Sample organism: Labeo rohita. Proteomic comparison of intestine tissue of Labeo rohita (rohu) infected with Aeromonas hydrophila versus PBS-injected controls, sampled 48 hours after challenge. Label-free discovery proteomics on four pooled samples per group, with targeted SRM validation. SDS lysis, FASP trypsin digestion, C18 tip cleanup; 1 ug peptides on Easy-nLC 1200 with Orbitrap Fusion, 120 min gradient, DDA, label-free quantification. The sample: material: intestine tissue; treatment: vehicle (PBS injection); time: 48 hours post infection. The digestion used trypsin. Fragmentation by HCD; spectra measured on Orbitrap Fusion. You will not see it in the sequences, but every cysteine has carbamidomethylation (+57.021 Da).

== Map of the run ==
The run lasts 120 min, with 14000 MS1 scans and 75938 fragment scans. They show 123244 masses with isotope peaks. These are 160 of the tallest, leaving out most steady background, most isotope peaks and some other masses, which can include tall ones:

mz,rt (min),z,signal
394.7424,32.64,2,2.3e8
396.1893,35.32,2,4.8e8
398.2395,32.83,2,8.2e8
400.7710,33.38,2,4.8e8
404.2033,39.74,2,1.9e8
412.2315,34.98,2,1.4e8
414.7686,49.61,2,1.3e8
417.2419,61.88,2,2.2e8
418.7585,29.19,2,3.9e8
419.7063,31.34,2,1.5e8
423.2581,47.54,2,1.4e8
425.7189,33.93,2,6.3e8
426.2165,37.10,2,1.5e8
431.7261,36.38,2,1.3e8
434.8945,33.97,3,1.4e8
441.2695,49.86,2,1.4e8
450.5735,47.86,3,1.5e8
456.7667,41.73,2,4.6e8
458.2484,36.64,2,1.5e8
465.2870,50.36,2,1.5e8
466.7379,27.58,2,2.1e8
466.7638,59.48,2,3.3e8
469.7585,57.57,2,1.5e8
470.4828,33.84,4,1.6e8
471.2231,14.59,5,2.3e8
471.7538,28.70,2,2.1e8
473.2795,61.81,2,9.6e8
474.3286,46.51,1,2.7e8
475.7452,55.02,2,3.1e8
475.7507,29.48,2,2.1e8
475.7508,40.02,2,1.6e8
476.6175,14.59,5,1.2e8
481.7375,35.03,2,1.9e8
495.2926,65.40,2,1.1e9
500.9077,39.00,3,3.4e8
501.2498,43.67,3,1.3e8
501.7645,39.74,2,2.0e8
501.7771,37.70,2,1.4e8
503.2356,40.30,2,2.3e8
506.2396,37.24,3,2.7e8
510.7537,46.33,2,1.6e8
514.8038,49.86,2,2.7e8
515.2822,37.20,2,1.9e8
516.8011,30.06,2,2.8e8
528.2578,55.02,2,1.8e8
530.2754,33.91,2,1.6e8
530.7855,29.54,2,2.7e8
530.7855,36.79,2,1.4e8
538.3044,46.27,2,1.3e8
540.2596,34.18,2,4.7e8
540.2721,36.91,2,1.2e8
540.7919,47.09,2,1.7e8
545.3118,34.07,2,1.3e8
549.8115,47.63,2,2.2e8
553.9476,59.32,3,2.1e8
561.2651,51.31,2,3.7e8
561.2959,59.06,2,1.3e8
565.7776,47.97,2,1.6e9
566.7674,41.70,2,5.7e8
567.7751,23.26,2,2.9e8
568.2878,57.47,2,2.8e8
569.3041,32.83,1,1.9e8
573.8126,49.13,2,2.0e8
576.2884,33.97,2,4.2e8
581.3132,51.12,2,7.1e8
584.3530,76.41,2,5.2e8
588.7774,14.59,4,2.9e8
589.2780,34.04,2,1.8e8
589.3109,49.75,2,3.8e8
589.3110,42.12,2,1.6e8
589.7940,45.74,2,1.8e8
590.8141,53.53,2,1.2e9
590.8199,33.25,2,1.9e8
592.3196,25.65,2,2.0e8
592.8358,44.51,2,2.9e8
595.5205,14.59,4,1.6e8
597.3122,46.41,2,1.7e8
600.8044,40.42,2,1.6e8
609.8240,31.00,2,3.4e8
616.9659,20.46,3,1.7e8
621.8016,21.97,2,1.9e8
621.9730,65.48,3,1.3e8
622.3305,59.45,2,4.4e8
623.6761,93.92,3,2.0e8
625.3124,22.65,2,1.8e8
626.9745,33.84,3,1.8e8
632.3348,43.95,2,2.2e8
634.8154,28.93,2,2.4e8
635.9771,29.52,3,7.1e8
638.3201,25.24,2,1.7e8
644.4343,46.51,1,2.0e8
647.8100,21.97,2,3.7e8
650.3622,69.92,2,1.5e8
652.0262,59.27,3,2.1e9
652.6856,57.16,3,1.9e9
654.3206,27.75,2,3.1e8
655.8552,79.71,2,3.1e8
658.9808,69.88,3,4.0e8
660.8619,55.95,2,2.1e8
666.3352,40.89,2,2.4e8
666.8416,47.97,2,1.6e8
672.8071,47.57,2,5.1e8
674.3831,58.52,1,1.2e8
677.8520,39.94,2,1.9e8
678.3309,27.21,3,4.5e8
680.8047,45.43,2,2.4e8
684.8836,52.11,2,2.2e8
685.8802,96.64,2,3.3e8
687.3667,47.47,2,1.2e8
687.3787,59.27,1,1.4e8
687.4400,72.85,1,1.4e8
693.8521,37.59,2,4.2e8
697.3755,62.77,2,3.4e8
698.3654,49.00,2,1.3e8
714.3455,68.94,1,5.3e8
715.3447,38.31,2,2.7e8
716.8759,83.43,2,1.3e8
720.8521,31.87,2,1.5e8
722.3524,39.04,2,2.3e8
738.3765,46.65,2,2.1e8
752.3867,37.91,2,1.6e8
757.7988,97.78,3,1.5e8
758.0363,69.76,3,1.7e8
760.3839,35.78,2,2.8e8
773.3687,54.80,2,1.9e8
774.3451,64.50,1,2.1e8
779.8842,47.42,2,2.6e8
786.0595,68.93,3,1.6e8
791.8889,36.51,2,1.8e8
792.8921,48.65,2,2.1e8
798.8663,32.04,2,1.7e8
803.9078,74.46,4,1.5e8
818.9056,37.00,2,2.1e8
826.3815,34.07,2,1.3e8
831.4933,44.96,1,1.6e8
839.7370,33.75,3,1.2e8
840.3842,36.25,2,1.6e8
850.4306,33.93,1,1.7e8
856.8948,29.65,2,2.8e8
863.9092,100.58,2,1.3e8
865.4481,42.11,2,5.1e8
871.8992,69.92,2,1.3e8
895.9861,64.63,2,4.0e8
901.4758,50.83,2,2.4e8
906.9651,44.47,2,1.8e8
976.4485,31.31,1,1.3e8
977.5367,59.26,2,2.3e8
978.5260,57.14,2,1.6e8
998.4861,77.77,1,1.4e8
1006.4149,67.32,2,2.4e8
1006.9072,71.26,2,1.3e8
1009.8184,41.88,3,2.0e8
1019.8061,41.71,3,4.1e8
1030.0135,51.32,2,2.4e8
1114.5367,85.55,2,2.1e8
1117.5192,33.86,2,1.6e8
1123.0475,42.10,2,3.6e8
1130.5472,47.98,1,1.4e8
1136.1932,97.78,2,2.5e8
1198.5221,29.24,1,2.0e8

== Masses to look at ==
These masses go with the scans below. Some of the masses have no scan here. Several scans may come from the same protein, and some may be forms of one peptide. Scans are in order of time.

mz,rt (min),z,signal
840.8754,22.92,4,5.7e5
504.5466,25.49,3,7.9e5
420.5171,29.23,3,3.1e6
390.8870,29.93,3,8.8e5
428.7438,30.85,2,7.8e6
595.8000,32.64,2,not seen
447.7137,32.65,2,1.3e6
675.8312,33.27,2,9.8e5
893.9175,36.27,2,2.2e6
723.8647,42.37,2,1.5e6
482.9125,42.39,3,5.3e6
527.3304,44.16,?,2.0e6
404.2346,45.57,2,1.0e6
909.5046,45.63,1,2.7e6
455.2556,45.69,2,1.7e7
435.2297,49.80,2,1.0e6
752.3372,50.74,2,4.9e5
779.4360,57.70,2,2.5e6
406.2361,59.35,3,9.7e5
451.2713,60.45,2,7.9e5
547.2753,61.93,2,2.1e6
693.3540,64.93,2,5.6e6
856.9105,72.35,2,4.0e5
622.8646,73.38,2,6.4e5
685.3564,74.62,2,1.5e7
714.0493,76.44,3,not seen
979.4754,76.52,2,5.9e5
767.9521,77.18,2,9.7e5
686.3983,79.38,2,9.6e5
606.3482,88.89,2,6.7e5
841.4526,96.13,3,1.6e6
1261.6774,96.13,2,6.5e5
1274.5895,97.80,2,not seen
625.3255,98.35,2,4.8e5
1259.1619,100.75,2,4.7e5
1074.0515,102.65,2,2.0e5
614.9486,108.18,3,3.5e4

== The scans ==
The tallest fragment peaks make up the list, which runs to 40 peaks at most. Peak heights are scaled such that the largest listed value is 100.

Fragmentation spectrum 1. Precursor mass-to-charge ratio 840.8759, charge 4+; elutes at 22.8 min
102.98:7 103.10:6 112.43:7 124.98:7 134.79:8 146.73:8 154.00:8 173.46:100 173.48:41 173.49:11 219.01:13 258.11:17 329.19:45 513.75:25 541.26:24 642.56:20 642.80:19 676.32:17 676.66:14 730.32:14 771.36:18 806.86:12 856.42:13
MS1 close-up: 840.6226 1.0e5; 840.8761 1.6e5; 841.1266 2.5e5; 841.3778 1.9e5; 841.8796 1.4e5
Identified fragments: none made
Likeliest peptide: unidentified

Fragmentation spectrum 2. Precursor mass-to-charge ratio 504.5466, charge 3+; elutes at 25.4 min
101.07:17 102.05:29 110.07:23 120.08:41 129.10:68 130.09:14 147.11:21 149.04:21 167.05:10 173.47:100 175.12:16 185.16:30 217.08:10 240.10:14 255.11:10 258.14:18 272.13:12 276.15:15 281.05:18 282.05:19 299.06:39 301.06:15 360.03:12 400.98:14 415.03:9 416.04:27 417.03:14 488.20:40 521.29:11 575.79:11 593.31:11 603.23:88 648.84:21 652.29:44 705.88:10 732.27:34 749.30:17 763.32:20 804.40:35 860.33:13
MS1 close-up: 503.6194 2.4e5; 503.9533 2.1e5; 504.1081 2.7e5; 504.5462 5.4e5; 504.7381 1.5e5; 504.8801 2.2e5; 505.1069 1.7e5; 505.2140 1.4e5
Identified fragments:
* 101.07 = Imm-Q
* 102.05 = Imm-E
* 120.08 = Imm-F
* 129.10 = y1-H2O
* 130.09 = y1-NH3
* 147.11 = y1
* 255.11 = b2-NH3
* 258.14 = y2-H2O
* 272.13 = b2
* 276.15 = y2
* 488.20 = b4
* 603.23 = b5
* 652.29 = y5
* 732.27 = b6
* 763.32 = y6-NH3
* 860.33 = b7
Likeliest peptide: DRTDDEQFNDEK (99%)
From: Calcium-binding 39-like protein (ROHU_016428, A0A498NJV9)

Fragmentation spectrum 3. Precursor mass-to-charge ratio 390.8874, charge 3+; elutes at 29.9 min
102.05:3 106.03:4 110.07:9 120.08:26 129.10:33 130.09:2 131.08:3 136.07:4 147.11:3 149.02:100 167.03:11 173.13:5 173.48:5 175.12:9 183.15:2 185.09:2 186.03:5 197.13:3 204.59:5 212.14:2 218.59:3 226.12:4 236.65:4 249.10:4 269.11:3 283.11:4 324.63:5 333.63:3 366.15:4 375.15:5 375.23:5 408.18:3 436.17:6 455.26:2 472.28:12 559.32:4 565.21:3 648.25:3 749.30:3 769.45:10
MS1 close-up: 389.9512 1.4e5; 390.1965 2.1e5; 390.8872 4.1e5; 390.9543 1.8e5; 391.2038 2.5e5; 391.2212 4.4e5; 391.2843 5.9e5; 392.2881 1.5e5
Identified fragments:
* 131.08 = a2
* 175.12 = y1
* 236.65 = y4++
* 375.23 = y3
* 455.26 = y4-NH3
* 472.28 = y4
* 559.32 = y5
* 769.45 = y7
Likeliest peptide: ASDKPLSPSLR (90%)
From: Long-chain-fatty-acid--CoA ligase (H4Q32_018284, A0ABQ8LDC3)

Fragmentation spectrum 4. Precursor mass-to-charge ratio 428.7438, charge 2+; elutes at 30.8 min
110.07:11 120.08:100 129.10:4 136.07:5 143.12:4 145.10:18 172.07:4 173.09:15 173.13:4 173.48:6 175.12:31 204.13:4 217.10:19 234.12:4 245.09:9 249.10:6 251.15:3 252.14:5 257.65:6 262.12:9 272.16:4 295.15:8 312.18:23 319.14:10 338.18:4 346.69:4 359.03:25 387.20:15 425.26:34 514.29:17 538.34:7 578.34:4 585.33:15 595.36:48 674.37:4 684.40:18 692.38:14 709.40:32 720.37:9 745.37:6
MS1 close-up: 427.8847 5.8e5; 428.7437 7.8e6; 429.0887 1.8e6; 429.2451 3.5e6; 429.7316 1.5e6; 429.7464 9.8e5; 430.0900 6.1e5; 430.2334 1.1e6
Identified fragments:
* 110.07 = Imm-H
* 120.08 = Imm-F
* 172.07 = internal NG
* 175.12 = y1
* 234.12 = a2
* 245.09 = b2-NH3
* 251.15 = internal IH
* 262.12 = b2
* 295.15 = y2-NH3
* 312.18 = y2
* 319.14 = b3
* 346.69 = y6-NH3++
* 425.26 = y3
* 538.34 = y4
* 578.34 = y5-NH3
* 595.36 = y5
* 692.38 = y6-NH3
* 709.40 = y6
Likeliest peptide: FNGLIHR (99%)
From: Large ribosomal subunit protein eL28 (ROHU_004856, A0A498NGN3)
Probable co-eluting peptide: TAVAPIER, charge 2, m/z 428.75; its peaks: b2 173.09, b3 272.16, y4 514.29, y5 585.33, y6 684.40

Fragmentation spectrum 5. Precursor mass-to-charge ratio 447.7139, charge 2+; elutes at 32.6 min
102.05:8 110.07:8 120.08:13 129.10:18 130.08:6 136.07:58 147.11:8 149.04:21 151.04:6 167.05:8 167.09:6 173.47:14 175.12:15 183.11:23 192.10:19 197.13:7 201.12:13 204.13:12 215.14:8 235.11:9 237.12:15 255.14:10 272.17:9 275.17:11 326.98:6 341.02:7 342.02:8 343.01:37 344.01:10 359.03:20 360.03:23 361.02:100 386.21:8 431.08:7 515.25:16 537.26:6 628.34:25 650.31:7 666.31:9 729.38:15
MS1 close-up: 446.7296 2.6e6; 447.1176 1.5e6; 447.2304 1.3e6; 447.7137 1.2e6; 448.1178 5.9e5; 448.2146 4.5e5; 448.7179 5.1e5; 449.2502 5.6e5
Identified fragments:
* 102.05 = a1
* 120.08 = Imm-F
* 129.10 = y1-H2O
* 130.08 = y1-NH3
* 147.11 = y1
* 201.12 = a2
* 204.13 = y2
* 275.17 = y3
* 537.26 = y5
* 666.31 = y6
Likeliest peptide: EVEDFAGK (90%)
From: Serine hydroxymethyltransferase (ROHU_013507, A0A498L5W2)
Probable co-eluting peptide: YTIENPR, charge 2, m/z 446.73; its peaks: y1 175.12, y2 272.17, y3 386.21, y4 515.25, y5 628.34, y6 729.38

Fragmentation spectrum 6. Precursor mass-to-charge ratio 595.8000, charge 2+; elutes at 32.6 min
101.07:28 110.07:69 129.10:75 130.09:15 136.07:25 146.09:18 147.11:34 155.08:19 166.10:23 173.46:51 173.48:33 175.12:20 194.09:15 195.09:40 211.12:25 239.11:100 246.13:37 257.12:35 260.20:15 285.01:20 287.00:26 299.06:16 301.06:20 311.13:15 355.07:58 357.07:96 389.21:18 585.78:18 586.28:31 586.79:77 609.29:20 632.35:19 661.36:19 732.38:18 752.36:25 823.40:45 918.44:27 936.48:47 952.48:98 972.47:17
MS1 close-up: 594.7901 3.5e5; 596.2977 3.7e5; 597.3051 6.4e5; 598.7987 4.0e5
Identified fragments:
* 110.07 = Imm-H
* 129.10 = y1-H2O
* 130.09 = y1-NH3
* 136.07 = Imm-Y
* 147.11 = y1
* 211.12 = a2
* 239.11 = b2
* 389.21 = y4
* 586.79 = prec-H2O++
* 609.29 = y6
* 952.48 = y9
Likeliest peptide: HTPFVGYAGNK (90%)
From: Long-chain-fatty-acid--CoA ligase (H4Q32_018284, A0ABQ8LDC3)

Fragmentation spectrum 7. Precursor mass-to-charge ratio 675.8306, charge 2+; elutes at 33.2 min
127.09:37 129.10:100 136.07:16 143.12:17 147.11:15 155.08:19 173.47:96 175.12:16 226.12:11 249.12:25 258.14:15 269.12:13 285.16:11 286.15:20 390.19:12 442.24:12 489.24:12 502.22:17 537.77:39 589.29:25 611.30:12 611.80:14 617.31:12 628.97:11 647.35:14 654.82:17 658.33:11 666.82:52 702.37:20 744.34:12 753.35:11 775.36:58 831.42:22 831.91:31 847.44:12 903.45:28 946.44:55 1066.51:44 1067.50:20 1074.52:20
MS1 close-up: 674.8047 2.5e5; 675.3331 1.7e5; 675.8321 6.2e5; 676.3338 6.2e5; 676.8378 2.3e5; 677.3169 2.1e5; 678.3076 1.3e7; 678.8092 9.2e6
Identified fragments:
* 129.10 = y1-H2O
* 147.11 = y1
* 249.12 = a2
* 258.14 = y2-H2O
* 390.19 = y3
* 502.22 = b4-H2O
* 537.77 = y9++
* 589.29 = y5
* 666.82 = prec-H2O++
* 702.37 = y6
* 744.34 = b6-H2O
* 831.42 = y7
* 946.44 = y8
* 1074.52 = y9
Likeliest peptide: EFKDELAQNEK (99%)
From: Serine hydroxymethyltransferase (ROHU_013507, A0A498L5W2)

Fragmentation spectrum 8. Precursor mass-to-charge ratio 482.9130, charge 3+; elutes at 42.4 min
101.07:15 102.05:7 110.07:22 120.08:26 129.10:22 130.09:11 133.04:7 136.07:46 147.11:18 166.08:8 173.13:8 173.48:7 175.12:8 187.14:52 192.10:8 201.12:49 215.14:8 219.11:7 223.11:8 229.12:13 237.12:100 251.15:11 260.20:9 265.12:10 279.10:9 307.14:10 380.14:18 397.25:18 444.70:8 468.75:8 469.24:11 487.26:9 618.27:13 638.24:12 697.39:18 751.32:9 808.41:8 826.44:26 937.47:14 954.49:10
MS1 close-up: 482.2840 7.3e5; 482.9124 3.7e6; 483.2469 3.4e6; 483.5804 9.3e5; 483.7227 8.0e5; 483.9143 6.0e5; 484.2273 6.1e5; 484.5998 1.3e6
Identified fragments:
* 101.07 = Imm-Q
* 102.05 = Imm-E
* 110.07 = Imm-H
* 129.10 = y1-H2O
* 130.09 = y1-NH3
* 136.07 = Imm-Y
* 147.11 = y1
* 201.12 = internal DL-CO
* 229.12 = internal DL
* 237.12 = a2
* 251.15 = internal HL
* 260.20 = y2
* 265.12 = b2
* 279.10 = internal YD
* 380.14 = b3
* 397.25 = y3
* 468.75 = y8-H2O++
* 469.24 = y8-NH3++
* 697.39 = y6
* 826.44 = y7
* 937.47 = y8-NH3
* 954.49 = y8
Likeliest peptide: TYDLQESNVHLK (99%)
From: Septin-8-A (H4Q32_018968, A0ABQ8LJZ6)

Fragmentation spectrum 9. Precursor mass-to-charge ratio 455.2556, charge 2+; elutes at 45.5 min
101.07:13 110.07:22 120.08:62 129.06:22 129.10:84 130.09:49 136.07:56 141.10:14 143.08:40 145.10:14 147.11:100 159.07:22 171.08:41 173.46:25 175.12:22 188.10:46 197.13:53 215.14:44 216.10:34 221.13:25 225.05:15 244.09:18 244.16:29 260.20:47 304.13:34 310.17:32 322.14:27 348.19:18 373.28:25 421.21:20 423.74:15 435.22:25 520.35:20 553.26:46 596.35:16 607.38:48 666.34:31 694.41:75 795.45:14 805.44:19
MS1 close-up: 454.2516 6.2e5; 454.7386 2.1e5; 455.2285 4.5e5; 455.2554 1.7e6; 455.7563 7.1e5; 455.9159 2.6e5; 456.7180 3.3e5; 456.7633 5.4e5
Identified fragments:
* 120.08 = Imm-F
* 129.10 = y1-H2O
* 130.09 = y1-NH3
* 147.11 = y1
* 188.10 = a2
* 216.10 = b2
* 260.20 = y2
* 304.13 = internal SSF-H2O
* 322.14 = internal SSF
* 348.19 = internal SFL
* 373.28 = y3
* 435.22 = internal SSFL
* 520.35 = y4
* 607.38 = y5
* 694.41 = y6
Likeliest peptide: NTSSFLIK (99%)
From: Large ribosomal subunit protein eL28 (ROHU_004856, A0A498NGN3)

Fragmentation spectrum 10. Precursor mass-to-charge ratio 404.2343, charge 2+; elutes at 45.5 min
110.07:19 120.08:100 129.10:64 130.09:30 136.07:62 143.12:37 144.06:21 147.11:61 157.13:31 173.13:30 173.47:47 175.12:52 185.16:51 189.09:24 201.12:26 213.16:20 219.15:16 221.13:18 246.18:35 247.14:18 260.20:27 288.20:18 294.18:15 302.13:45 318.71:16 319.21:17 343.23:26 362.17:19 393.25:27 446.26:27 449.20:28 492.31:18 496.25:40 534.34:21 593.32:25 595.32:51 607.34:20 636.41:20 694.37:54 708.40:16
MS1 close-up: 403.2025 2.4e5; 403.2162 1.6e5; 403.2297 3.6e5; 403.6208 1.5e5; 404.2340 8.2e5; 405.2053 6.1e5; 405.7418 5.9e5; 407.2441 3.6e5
Identified fragments:
* 120.08 = Imm-F
* 129.10 = y1-H2O
* 130.09 = y1-NH3
* 147.11 = y1
* 173.13 = a2
* 201.12 = b2
* 246.18 = y2
* 302.13 = internal SDV
* 362.17 = internal DVF
* 393.25 = y3
* 449.20 = internal SDVF
* 492.31 = y4
* 607.34 = y5
* 694.37 = y6
Likeliest peptide: LSDVFVK (95%)
From: Long-chain-fatty-acid--CoA ligase (H4Q32_018284, A0ABQ8LDC3)

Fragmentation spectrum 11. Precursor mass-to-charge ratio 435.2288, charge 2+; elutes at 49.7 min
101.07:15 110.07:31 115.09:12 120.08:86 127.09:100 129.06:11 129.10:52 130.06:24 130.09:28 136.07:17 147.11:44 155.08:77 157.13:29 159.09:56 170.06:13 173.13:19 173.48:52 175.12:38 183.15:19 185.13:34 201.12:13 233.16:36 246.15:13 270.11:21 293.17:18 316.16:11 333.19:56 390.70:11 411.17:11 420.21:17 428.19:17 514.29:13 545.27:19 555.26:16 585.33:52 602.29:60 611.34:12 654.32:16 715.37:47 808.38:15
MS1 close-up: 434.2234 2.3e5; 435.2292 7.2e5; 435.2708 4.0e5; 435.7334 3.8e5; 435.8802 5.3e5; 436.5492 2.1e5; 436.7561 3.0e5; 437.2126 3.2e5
Identified fragments:
* 127.09 = a2
* 129.10 = y1-H2O
* 130.09 = y1-NH3
* 147.11 = y1
* 155.08 = b2
* 159.09 = Imm-W
* 270.11 = internal GPD
* 316.16 = y2-NH3
* 333.19 = y2
* 545.27 = y4
* 602.29 = y5
* 715.37 = y6
Likeliest peptide: GPLGPDWK (95%)
From: Phosphatidylinositol transfer protein alpha isoform (ROHU_006447, A0A498LMP5)

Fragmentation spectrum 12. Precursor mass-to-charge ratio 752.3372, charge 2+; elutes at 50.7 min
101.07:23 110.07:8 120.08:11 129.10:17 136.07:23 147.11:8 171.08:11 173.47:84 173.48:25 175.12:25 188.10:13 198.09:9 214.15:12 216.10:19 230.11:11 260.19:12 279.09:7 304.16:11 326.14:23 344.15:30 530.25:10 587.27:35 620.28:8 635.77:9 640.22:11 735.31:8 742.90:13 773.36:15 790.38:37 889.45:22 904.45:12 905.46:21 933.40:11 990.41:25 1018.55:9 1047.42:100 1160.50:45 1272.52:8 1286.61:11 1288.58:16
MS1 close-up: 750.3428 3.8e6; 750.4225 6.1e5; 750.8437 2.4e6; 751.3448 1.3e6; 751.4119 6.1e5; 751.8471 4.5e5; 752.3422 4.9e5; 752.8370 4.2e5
Identified fragments:
* 101.07 = Imm-Q
* 175.12 = y1
* 188.10 = a2
* 198.09 = b2-H2O
* 216.10 = b2
* 230.11 = internal TQ
* 304.16 = y2
* 326.14 = b3-H2O
* 344.15 = b3
* 530.25 = y4
* 587.27 = y5
* 635.77 = y11-H2O++
* 773.36 = y6
* 933.40 = y7
* 990.41 = y8
* 1047.42 = y9
* 1160.50 = y10
* 1288.58 = y11
Likeliest peptide: NTQLGGCWGPEER (99%)
From: Galectin (ROHU_030603, A0A498LH57)

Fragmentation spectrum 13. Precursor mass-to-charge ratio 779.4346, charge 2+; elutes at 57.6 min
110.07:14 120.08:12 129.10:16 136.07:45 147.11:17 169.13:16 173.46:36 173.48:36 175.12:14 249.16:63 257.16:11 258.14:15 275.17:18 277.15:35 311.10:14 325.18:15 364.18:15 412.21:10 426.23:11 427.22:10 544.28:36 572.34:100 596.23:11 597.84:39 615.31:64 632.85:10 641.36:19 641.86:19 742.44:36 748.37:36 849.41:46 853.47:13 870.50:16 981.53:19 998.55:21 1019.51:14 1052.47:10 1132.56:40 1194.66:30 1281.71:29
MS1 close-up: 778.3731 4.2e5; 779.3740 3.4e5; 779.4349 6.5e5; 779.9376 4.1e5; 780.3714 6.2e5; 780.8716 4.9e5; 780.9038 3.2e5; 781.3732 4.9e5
Identified fragments:
* 129.10 = y1-H2O
* 136.07 = Imm-Y
* 147.11 = y1
* 249.16 = a2
* 257.16 = y2-H2O
* 258.14 = y2-NH3
* 275.17 = y2
* 277.15 = b2
* 325.18 = internal PVQ
* 364.18 = b3
* 412.21 = internal SPVQ
* 427.22 = internal QQGI
* 572.34 = y5
* 597.84 = y11++
* 632.85 = y12-NH3++
* 641.36 = y12++
* 641.86 = y12++ isotope
* 742.44 = y7
* 853.47 = y8-NH3
* 870.50 = y8
* 981.53 = y9-NH3
* 998.55 = y9
* 1194.66 = y11
* 1281.71 = y12
Likeliest peptide: YISPVQQGIPTVQK (99%)
From: Ig-like domain-containing protein (H4Q32_024027, A0ABQ8L8I3)

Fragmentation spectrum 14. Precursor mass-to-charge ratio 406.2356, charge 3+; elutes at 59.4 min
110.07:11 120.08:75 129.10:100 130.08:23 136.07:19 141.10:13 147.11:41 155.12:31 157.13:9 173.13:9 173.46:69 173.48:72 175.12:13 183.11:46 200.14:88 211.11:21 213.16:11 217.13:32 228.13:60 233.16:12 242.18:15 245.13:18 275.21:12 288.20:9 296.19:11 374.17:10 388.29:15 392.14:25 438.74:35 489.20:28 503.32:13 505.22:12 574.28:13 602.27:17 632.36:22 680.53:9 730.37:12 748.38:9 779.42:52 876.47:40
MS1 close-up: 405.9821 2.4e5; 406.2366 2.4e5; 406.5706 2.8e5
Identified fragments:
* 120.08 = Imm-F
* 129.10 = y1-H2O
* 130.08 = y1-NH3
* 147.11 = y1
* 200.14 = a2
* 211.11 = b2-NH3
* 217.13 = internal PF-CO
* 228.13 = b2
* 242.18 = internal LK
* 245.13 = internal PF
* 275.21 = y2
* 374.17 = internal PFE
* 388.29 = y3
* 392.14 = internal FED
* 438.74 = y7++
* 489.20 = internal PFED
* 503.32 = y4
* 505.22 = internal FEDL
* 602.27 = internal PFEDL
* 632.36 = y5
* 730.37 = internal PFEDLK
* 779.42 = y6
* 876.47 = y7
Likeliest peptide: LNIPFEDLKK (99%)
From: GDP-Man:Man(3)GlcNAc(2)-PP-Dol alpha-1,2-mannosyltransferase (ROHU_013706, A0A498L602)

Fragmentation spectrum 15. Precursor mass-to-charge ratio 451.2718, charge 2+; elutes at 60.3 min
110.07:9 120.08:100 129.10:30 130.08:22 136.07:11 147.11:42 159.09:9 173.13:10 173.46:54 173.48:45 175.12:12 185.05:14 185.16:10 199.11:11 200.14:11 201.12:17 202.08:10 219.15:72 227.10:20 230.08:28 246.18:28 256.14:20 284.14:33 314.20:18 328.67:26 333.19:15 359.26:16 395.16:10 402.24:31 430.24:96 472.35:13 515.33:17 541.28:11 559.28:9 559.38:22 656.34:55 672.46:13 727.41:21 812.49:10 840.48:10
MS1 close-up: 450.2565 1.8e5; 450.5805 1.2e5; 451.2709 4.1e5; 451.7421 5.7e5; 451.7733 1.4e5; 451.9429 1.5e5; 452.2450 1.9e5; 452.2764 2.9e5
Identified fragments:
* 129.10 = y1-H2O
* 130.08 = y1-NH3
* 147.11 = y1
* 202.08 = a2
* 230.08 = b2
* 246.18 = y2
* 359.26 = y3
* 472.35 = y4
* 559.38 = y5
* 672.46 = y6
Likeliest peptide: DNLSILVK (99%)
From: Calcium-binding 39-like protein (ROHU_016428, A0A498NJV9)

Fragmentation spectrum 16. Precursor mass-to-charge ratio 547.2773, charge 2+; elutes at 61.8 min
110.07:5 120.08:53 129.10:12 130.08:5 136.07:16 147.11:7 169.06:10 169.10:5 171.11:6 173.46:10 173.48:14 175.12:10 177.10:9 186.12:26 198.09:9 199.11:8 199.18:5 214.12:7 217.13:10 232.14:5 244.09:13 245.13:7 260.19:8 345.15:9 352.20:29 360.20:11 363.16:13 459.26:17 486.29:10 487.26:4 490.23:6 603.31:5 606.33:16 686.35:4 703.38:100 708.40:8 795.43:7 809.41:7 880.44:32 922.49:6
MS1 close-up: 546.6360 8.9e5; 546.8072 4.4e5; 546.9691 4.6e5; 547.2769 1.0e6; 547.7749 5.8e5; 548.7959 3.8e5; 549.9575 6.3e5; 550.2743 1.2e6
Identified fragments:
* 120.08 = Imm-F
* 169.06 = b2-H2O
* 175.12 = y1
* 217.13 = internal FP-CO
* 232.14 = y2
* 244.09 = b3
* 245.13 = internal FP
* 352.20 = y6++
* 360.20 = y3
* 459.26 = y4
* 606.33 = y5
* 686.35 = y6-NH3
* 703.38 = y6
Likeliest peptide: EGGFPFVQGR (99%)
From: Galectin (ROHU_030603, A0A498LH57)

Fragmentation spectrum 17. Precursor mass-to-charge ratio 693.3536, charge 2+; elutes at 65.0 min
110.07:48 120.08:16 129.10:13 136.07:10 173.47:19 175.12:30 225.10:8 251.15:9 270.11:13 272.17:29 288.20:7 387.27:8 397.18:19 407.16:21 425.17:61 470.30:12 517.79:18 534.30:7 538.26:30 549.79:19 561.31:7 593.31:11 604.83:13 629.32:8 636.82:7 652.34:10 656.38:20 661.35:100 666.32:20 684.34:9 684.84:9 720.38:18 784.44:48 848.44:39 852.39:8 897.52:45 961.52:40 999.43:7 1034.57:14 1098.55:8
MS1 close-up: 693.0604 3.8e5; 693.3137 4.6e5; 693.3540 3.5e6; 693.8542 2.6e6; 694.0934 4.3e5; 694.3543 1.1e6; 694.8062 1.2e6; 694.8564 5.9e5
Identified fragments:
* 110.07 = Imm-H
* 175.12 = y1
* 225.10 = internal SH
* 251.15 = internal HL
* 270.11 = b3-H2O
* 288.20 = y2
* 387.27 = y3
* 397.18 = a4
* 407.16 = b4-H2O
* 425.17 = b4
* 470.30 = y4-CH4SO
* 517.79 = y8-CH4SO++
* 534.30 = y4
* 538.26 = b5
* 549.79 = y8++
* 561.31 = y9-CH4SO++
* 593.31 = y9++
* 604.83 = y10-CH4SO++
* 636.82 = y10++
* 656.38 = y5-CH4SO
* 661.35 = prec-CH4SO++
* 666.32 = b6
* 684.34 = prec-H2O++
* 684.84 = prec-NH3++
* 720.38 = y5
* 784.44 = y6-CH4SO
* 848.44 = y6
* 852.39 = b7
* 897.52 = y7-CH4SO
* 961.52 = y7
* 999.43 = b8
Likeliest peptide: [+42.0106]-ASSHLQWM[+15.9949]VIR (99%)
From: Large ribosomal subunit protein eL28 (ROHU_004856, A0A498NGN3)

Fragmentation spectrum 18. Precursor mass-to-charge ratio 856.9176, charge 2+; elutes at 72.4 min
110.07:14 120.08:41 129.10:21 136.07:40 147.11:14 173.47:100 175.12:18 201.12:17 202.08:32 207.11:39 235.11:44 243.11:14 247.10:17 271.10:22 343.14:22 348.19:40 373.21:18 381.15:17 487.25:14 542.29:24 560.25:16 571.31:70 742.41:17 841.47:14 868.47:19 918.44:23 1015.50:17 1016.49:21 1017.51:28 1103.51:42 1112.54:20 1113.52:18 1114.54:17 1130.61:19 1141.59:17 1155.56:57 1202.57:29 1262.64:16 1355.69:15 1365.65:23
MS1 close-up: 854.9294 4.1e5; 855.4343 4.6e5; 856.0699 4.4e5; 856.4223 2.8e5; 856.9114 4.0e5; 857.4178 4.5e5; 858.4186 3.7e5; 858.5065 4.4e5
Identified fragments:
* 120.08 = Imm-F
* 129.10 = y1-H2O
* 136.07 = Imm-Y
* 147.11 = y1
* 207.11 = a2
* 235.11 = b2
* 348.19 = b3
* 373.21 = y3
* 487.25 = y4
* 1016.49 = y9
* 1103.51 = y10
* 1202.57 = y11
* 1365.65 = y12
Likeliest peptide: SFIYVSEDALTNPEK (90%)
From: Protein FAM172A isoform X1 (ROHU_024393, A0A498MRS8)

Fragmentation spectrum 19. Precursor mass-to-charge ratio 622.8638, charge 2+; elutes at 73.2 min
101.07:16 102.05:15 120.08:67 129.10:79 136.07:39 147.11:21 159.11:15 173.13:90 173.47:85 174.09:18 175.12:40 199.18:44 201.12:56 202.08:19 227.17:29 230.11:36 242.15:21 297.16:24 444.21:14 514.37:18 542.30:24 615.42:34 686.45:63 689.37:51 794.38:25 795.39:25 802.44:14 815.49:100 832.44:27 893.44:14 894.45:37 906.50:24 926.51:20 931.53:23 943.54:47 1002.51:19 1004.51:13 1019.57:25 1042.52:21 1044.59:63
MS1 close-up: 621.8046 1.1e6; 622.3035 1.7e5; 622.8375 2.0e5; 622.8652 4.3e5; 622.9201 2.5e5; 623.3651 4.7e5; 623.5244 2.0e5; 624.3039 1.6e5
Identified fragments:
* 101.07 = Imm-Q
* 102.05 = Imm-E
* 173.13 = a2
* 175.12 = y1
* 201.12 = b2
* 514.37 = y4
* 615.42 = y5
* 686.45 = y6
* 815.49 = y7
* 926.51 = y8-NH3
* 943.54 = y8
* 1044.59 = y9
Likeliest peptide: SLTQEATLLLR (99%)
From: Pseudouridine-5'-phosphatase (ROHU_013675, A0A498L319)

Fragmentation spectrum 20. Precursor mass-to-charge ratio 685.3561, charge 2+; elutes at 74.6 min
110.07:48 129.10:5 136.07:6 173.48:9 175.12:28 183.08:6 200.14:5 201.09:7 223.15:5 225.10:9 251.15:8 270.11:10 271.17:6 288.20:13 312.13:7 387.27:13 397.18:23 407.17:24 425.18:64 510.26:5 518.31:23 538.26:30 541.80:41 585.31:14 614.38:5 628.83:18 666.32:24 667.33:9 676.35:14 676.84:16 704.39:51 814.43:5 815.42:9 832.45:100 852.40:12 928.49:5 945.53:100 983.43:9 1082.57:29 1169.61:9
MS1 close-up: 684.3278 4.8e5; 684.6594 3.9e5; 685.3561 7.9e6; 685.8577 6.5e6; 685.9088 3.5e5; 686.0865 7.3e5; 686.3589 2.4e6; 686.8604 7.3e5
Relative to scan 17, the neutral mass is about 16.00 Da lighter. The peaks in common include scan 17's b4, b5, b6, b7, y1, y2 and y3. Moved by the same mass: that scan's b8 to 983.43, y4 to 518.31, y5 to 704.39, y6 to 832.45, y7 to 945.53.
Identified fragments:
* 110.07 = Imm-H
* 175.12 = y1
* 183.08 = b2-H2O
* 201.09 = b2
* 223.15 = internal HL-CO
* 225.10 = internal SH
* 251.15 = internal HL
* 270.11 = b3-H2O
* 271.17 = y2-NH3
* 288.20 = y2
* 312.13 = internal SSH
* 387.27 = y3
* 397.18 = a4
* 407.17 = b4-H2O
* 425.18 = b4
* 510.26 = a5
* 518.31 = y4
* 538.26 = b5
* 541.80 = y8++
* 585.31 = y9++
* 628.83 = y10++
* 666.32 = b6
* 676.35 = prec-H2O++
* 676.84 = prec-NH3++
* 704.39 = y5
* 815.42 = y6-NH3
* 832.45 = y6
* 852.40 = b7
* 928.49 = y7-NH3
* 945.53 = y7
* 983.43 = b8
* 1169.61 = y9
Likeliest peptide: [+42.0106]-ASSHLQWMVIR (99%)
From: Large ribosomal subunit protein eL28 (ROHU_004856, A0A498NGN3)

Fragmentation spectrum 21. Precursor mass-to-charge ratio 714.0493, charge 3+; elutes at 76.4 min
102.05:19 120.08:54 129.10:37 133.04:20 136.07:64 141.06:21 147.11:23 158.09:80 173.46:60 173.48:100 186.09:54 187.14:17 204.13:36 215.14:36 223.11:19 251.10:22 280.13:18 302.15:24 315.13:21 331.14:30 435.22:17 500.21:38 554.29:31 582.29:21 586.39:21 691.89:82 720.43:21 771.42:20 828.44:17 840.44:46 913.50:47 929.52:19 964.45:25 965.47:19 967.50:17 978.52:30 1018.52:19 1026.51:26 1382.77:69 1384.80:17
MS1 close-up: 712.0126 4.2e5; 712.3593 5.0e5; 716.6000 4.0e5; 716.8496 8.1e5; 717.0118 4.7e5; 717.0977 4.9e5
Identified fragments:
* 102.05 = Imm-E
* 129.10 = y1-H2O
* 133.04 = Imm-C(cam)
* 147.11 = y1
* 158.09 = a2
* 186.09 = b2
* 204.13 = y2
* 315.13 = b3
* 331.14 = internal GLC
* 586.39 = y6
* 691.89 = y13++
* 828.44 = y15++
* 913.50 = y17++
* 929.52 = y9
* 1382.77 = y13
Likeliest peptide: NAEGLCIPVEKDEVGLLVGK (90%)
From: Long-chain-fatty-acid--CoA ligase (H4Q32_018284, A0ABQ8LDC3)

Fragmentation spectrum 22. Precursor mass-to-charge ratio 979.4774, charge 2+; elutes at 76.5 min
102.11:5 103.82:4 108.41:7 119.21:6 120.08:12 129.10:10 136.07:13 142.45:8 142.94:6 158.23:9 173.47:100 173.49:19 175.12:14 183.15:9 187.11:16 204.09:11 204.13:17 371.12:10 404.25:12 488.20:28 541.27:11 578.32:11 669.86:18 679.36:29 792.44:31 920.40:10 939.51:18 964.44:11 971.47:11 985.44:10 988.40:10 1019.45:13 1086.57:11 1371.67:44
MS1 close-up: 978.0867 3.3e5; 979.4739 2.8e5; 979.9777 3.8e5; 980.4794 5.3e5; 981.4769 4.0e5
Identified fragments:
* 120.08 = Imm-F
* 129.10 = y1-H2O
* 187.11 = b2
* 204.13 = y2
* 404.25 = y4
* 488.20 = b5
* 578.32 = y6
* 679.36 = y7
* 792.44 = y8
* 939.51 = y9
* 1019.45 = b10
* 1086.57 = y10
* 1371.67 = y13
Likeliest peptide: VSGEDVGNNFFLTSSSIGK (99%)
From: NEDD8-activating enzyme E1 regulatory subunit (ROHU_010074, A0A498LY63)

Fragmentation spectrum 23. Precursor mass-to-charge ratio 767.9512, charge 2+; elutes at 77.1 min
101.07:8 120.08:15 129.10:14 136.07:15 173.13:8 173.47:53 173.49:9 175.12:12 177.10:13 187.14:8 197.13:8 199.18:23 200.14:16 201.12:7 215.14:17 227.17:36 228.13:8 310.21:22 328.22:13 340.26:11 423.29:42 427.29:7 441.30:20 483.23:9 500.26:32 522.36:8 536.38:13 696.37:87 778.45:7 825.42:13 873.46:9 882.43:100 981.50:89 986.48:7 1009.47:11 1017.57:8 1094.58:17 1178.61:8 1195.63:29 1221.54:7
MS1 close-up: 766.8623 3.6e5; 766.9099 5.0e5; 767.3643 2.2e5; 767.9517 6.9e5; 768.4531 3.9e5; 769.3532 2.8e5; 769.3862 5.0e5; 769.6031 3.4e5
Identified fragments:
* 175.12 = y1
* 187.14 = internal IT-CO
* 197.13 = internal PV
* 199.18 = a2
* 215.14 = internal IT
* 227.17 = b2
* 310.21 = internal LIT-H2O
* 328.22 = internal LIT
* 340.26 = b3
* 423.29 = b4-H2O
* 427.29 = internal ITIV
* 441.30 = b4
* 483.23 = y5-NH3
* 500.26 = y5
* 536.38 = b5-H2O
* 696.37 = y7
* 825.42 = y8
* 882.43 = y9
* 981.50 = y10
* 1094.58 = y11
* 1178.61 = y12-NH3
* 1195.63 = y12
Likeliest peptide: LLITIVGEPVPGGNR (99%)
From: Galectin (ROHU_030603, A0A498LH57)

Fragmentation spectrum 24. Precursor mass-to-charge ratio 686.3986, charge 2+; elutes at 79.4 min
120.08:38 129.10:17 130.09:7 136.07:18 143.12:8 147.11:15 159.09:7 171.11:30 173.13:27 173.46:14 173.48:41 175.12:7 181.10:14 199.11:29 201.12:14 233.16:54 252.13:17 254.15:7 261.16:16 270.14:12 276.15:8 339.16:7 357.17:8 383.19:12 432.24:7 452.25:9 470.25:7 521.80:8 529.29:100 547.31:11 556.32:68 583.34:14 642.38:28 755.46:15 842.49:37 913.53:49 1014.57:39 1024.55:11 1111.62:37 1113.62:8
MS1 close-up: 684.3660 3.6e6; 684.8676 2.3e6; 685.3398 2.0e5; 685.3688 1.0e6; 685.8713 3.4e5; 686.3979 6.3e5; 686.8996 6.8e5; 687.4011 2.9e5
Identified fragments:
* 120.08 = Imm-F
* 129.10 = y1-H2O
* 130.09 = y1-NH3
* 147.11 = y1
* 171.11 = internal PT-CO
* 173.13 = internal SL-CO
* 181.10 = internal PT-H2O
* 199.11 = internal PT
* 201.12 = internal SL
* 233.16 = a2
* 252.13 = internal PTA-H2O
* 254.15 = internal PGV
* 261.16 = b2
* 270.14 = internal PTA
* 276.15 = y2
* 357.17 = internal PTAS
* 383.19 = internal PGVE
* 432.24 = y4
* 529.29 = y5
* 547.31 = y11-H2O++
* 556.32 = y11++
* 583.34 = internal PTASLL
* 642.38 = y6
* 755.46 = y7
* 842.49 = y8
* 913.53 = y9
* 1014.57 = y10
* 1111.62 = y11
Likeliest peptide: LFPTASLLPGVEK (99%)
From: Pseudouridine-5'-phosphatase (ROHU_013675, A0A498L319)

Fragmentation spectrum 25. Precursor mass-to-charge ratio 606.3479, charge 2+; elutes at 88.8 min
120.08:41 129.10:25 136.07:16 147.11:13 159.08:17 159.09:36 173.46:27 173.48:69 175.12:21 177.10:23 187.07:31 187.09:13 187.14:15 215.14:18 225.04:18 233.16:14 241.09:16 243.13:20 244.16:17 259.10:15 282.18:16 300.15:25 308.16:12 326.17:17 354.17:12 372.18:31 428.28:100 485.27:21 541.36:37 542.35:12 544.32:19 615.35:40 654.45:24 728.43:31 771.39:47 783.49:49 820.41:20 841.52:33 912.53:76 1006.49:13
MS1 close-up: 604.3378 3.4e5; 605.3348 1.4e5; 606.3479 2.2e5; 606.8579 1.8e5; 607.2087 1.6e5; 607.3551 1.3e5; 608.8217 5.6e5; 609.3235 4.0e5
Identified fragments:
* 129.10 = y1-H2O
* 147.11 = y1
* 159.08 = a2
* 187.07 = b2
* 282.18 = internal LPA
* 300.15 = b3
* 428.28 = y4
* 654.45 = y6
* 783.49 = y7
* 912.53 = y8
Likeliest peptide: DAIEEILPALK (99%)
From: Long-chain-fatty-acid--CoA ligase (H4Q32_018284, A0ABQ8LDC3)

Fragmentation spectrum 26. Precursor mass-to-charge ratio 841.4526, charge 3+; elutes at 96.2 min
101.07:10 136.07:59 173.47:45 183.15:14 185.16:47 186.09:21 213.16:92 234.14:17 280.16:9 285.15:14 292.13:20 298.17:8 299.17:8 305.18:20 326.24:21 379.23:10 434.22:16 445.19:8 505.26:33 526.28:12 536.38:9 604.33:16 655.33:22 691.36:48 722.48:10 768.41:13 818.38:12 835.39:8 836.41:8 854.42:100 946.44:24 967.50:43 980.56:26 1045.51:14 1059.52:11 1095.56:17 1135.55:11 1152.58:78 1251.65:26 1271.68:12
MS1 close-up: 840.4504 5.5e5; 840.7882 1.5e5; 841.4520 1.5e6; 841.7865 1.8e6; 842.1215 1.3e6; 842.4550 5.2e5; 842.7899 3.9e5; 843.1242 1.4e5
Identified fragments:
* 101.07 = Imm-Q
* 136.07 = Imm-Y
* 185.16 = a2
* 186.09 = internal GQ
* 213.16 = b2
* 234.14 = y2
* 280.16 = internal PIS-H2O
* 285.15 = internal QVG
* 292.13 = internal YQ
* 298.17 = internal PIS
* 299.17 = internal GQL
* 305.18 = y3
* 326.24 = b3
* 434.22 = y4
* 445.19 = internal SVEE
* 505.26 = y5
* 526.28 = internal PISVE
* 536.38 = b5
* 604.33 = y6
* 655.33 = internal PISVEE
* 691.36 = y7
* 722.48 = b7
* 836.41 = y15++
* 854.42 = y8
* 967.50 = y9
* 980.56 = b9
* 1095.56 = y10
* 1135.55 = y11-NH3
* 1152.58 = y11
* 1251.65 = y12
* 1271.68 = b11
Likeliest peptide: VILPISVEEYQVGQLYSVAEASK (99%)
From: Phosphatidylinositol transfer protein alpha isoform (ROHU_006447, A0A498LMP5)

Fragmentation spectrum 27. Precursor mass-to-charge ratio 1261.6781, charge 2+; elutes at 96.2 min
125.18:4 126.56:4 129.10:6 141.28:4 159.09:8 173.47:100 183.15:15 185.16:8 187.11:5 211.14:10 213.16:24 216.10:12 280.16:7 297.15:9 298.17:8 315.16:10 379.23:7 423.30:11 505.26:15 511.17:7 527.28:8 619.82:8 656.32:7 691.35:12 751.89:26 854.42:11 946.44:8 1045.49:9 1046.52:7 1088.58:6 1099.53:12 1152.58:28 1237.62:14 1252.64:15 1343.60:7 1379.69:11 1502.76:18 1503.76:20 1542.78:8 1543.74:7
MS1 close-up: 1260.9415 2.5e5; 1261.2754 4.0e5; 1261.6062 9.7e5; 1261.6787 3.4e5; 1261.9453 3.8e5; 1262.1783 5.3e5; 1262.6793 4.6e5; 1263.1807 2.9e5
The same neutral mass as scan 26, in a different charge state and at about the same time. Shared peaks include that scan's b2, y5, y7, y8 and y11.
Identified fragments:
* 129.10 = y1-H2O
* 185.16 = a2
* 213.16 = b2
* 280.16 = internal PIS-H2O
* 298.17 = internal PIS
* 423.30 = b4
* 505.26 = y5
* 691.35 = y7
* 854.42 = y8
* 1152.58 = y11
* 1542.78 = y14
Likeliest peptide: VILPISVEEYQVGQLYSVAEASK (90%)
From: Phosphatidylinositol transfer protein alpha isoform (ROHU_006447, A0A498LMP5)

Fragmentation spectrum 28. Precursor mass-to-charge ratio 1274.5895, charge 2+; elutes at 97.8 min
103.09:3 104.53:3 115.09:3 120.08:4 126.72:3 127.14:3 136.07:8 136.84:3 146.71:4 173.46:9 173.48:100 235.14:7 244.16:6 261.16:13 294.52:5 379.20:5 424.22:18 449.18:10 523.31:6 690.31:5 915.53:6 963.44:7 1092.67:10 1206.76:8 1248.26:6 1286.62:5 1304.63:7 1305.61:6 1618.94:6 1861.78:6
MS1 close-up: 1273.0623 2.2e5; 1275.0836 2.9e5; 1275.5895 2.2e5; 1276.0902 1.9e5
Identified fragments: none made
Likeliest peptide: unknown

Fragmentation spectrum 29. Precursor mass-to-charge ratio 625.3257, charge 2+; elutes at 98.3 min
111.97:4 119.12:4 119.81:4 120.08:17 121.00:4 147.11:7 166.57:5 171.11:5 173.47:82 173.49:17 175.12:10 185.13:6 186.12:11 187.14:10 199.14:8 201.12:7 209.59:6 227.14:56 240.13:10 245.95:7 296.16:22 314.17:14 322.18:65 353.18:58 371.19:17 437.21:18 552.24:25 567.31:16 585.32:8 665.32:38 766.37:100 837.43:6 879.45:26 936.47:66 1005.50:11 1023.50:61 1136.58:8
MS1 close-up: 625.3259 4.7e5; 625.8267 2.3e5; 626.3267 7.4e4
Identified fragments:
* 120.08 = Imm-F
* 171.11 = internal GL
* 175.12 = y1
* 199.14 = a2
* 201.12 = internal LS
* 227.14 = b2
* 296.16 = b3-H2O
* 314.17 = b3
* 322.18 = y2
* 353.18 = b4-H2O
* 371.19 = b4
* 437.21 = y3
* 552.24 = y4
* 567.31 = b6-H2O
* 585.32 = b6
* 665.32 = y5
* 766.37 = y6
* 879.45 = y7
* 936.47 = y8
* 1023.50 = y9
* 1136.58 = y10
Likeliest peptide: [+42.0106]-ALSGLTLDDFR (99%)
From: NEDD4-binding protein 1 (H4Q32_028154, A0ABQ8MLI6)

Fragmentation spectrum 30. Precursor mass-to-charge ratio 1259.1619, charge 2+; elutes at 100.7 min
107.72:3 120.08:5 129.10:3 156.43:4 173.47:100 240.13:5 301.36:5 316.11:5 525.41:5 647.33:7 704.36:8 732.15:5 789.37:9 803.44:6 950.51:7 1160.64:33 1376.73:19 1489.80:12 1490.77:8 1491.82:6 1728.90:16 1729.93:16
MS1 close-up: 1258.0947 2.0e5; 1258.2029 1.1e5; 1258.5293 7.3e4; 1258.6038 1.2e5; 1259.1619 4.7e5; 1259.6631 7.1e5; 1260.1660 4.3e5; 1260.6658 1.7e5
Identified fragments:
* 120.08 = Imm-F
* 129.10 = y1-H2O
* 240.13 = internal PAA
* 316.11 = internal EEG
* 789.37 = b7
* 803.44 = y7
* 950.51 = y8
* 1160.64 = y10
* 1376.73 = y12
* 1489.80 = y13
Likeliest peptide: LVEEGFNPAAITDPLFVLDETVK (90%)
From: Long-chain-fatty-acid--CoA ligase (H4Q32_018284, A0ABQ8LDC3)

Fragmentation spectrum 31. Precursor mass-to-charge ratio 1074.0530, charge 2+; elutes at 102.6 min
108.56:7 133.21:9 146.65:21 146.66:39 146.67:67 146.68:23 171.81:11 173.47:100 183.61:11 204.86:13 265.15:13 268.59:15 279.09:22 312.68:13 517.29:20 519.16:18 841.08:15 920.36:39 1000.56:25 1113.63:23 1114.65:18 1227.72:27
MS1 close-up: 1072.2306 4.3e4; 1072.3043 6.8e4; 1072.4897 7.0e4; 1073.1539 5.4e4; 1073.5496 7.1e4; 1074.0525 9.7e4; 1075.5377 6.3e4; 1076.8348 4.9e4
Identified fragments: none made
Likeliest peptide: no peptide assigned

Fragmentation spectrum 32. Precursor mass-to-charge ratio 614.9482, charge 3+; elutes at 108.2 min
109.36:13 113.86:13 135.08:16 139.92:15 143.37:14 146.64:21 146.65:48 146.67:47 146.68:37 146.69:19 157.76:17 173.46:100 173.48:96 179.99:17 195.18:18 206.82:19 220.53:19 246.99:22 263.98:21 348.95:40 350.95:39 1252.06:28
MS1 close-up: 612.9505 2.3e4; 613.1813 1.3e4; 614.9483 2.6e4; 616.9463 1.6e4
Identified fragments: none made
Likeliest peptide: no peptide assigned

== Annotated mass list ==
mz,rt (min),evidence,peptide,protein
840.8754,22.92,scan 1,unknown,-
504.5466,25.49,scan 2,DRTDDEQFNDEK,Calcium-binding 39-like protein (A0A498NJV9)
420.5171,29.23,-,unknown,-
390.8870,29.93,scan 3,ASDKPLSPSLR,Long-chain-fatty-acid--CoA ligase (A0ABQ8LDC3)
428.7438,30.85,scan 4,FNGLIHR,Large ribosomal subunit protein eL28 (A0A498NGN3)
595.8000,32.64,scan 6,HTPFVGYAGNK,Long-chain-fatty-acid--CoA ligase (A0ABQ8LDC3)
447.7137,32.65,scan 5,EVEDFAGK,Serine hydroxymethyltransferase (A0A498L5W2)
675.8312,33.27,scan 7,EFKDELAQNEK,Serine hydroxymethyltransferase (A0A498L5W2)
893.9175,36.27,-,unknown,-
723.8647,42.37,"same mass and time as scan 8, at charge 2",TYDLQESNVHLK,Septin-8-A (A0ABQ8LJZ6)
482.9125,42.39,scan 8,TYDLQESNVHLK,Septin-8-A (A0ABQ8LJZ6)
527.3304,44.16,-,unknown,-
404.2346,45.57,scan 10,LSDVFVK,Long-chain-fatty-acid--CoA ligase (A0ABQ8LDC3)
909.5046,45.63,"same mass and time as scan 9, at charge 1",NTSSFLIK,Large ribosomal subunit protein eL28 (A0A498NGN3)
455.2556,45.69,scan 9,NTSSFLIK,Large ribosomal subunit protein eL28 (A0A498NGN3)
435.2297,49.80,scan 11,GPLGPDWK,Phosphatidylinositol transfer protein alpha isoform (A0A498LMP5)
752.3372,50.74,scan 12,NTQLGGCWGPEER,Galectin (A0A498LH57)
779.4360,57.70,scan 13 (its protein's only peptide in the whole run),YISPVQQGIPTVQK,Ig-like domain-containing protein (A0ABQ8L8I3) (rests on one peptide)
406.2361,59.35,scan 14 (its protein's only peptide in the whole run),LNIPFEDLKK,"GDP-Man:Man(3)GlcNAc(2)-PP-Dol alpha-1,2-mannosyltransferase (A0A498L602) (rests on one peptide)"
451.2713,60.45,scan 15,DNLSILVK,Calcium-binding 39-like protein (A0A498NJV9)
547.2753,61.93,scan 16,EGGFPFVQGR,Galectin (A0A498LH57)
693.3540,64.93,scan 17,[+42.0106]-ASSHLQWM[+15.9949]VIR,Large ribosomal subunit protein eL28 (A0A498NGN3)
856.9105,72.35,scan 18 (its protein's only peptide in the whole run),SFIYVSEDALTNPEK,Protein FAM172A isoform X1 (A0A498MRS8) (rests on one peptide)
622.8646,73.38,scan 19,SLTQEATLLLR,Pseudouridine-5'-phosphatase (A0A498L319)
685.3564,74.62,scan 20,[+42.0106]-ASSHLQWMVIR,Large ribosomal subunit protein eL28 (A0A498NGN3)
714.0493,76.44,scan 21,NAEGLCIPVEKDEVGLLVGK,Long-chain-fatty-acid--CoA ligase (A0ABQ8LDC3)
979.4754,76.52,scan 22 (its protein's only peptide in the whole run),VSGEDVGNNFFLTSSSIGK,NEDD8-activating enzyme E1 regulatory subunit (A0A498LY63) (rests on one peptide)
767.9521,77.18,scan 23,LLITIVGEPVPGGNR,Galectin (A0A498LH57)
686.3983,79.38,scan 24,LFPTASLLPGVEK,Pseudouridine-5'-phosphatase (A0A498L319)
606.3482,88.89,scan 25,DAIEEILPALK,Long-chain-fatty-acid--CoA ligase (A0ABQ8LDC3)
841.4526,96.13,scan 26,VILPISVEEYQVGQLYSVAEASK,Phosphatidylinositol transfer protein alpha isoform (A0A498LMP5)
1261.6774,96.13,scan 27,VILPISVEEYQVGQLYSVAEASK,Phosphatidylinositol transfer protein alpha isoform (A0A498LMP5)
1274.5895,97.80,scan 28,unknown,-
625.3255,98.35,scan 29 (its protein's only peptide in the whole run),[+42.0106]-ALSGLTLDDFR,NEDD4-binding protein 1 (A0ABQ8MLI6) (rests on one peptide)
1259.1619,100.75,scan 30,LVEEGFNPAAITDPLFVLDETVK,Long-chain-fatty-acid--CoA ligase (A0ABQ8LDC3)
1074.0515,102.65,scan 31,unknown,-
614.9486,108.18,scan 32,unknown,-

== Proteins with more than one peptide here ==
- Scans 2 and 15: 2 peptides of Calcium-binding 39-like protein (ROHU_016428, A0A498NJV9). These scans cover residues 33-40 and 333-344 of its 359 residues.
- Scans 3, 6, 10, 21, 25 and 30: 6 peptides of Long-chain-fatty-acid--CoA ligase (H4Q32_018284, A0ABQ8LDC3). These scans cover residues 505-527, 708-718, 746-756, 916-935, 939-949 and 957-963 of its 1137 residues.
- Scans 4, 9, 17 and 20: 3 peptides of Large ribosomal subunit protein eL28 (ROHU_004856, A0A498NGN3). These scans cover residues 9-27 and 48-54 of its 145 residues.
- Scans 5 and 7: 2 peptides of Serine hydroxymethyltransferase (ROHU_013507, A0A498L5W2). These scans cover residues 564-574 and 585-592 of its 601 residues.
- Scans 11, 26 and 27: 2 peptides of Phosphatidylinositol transfer protein alpha isoform (ROHU_006447, A0A498LMP5). These scans cover residues 8-30 and 170-177 of its 270 residues.
- Scans 12, 16 and 23: 3 peptides of Galectin (ROHU_030603, A0A498LH57). These scans cover residues 263-277 and 304-326 of its 380 residues.
- Scans 19 and 24: 2 peptides of Pseudouridine-5'-phosphatase (ROHU_013675, A0A498L319). These scans cover residues 67-79 and 184-194 of its 210 residues.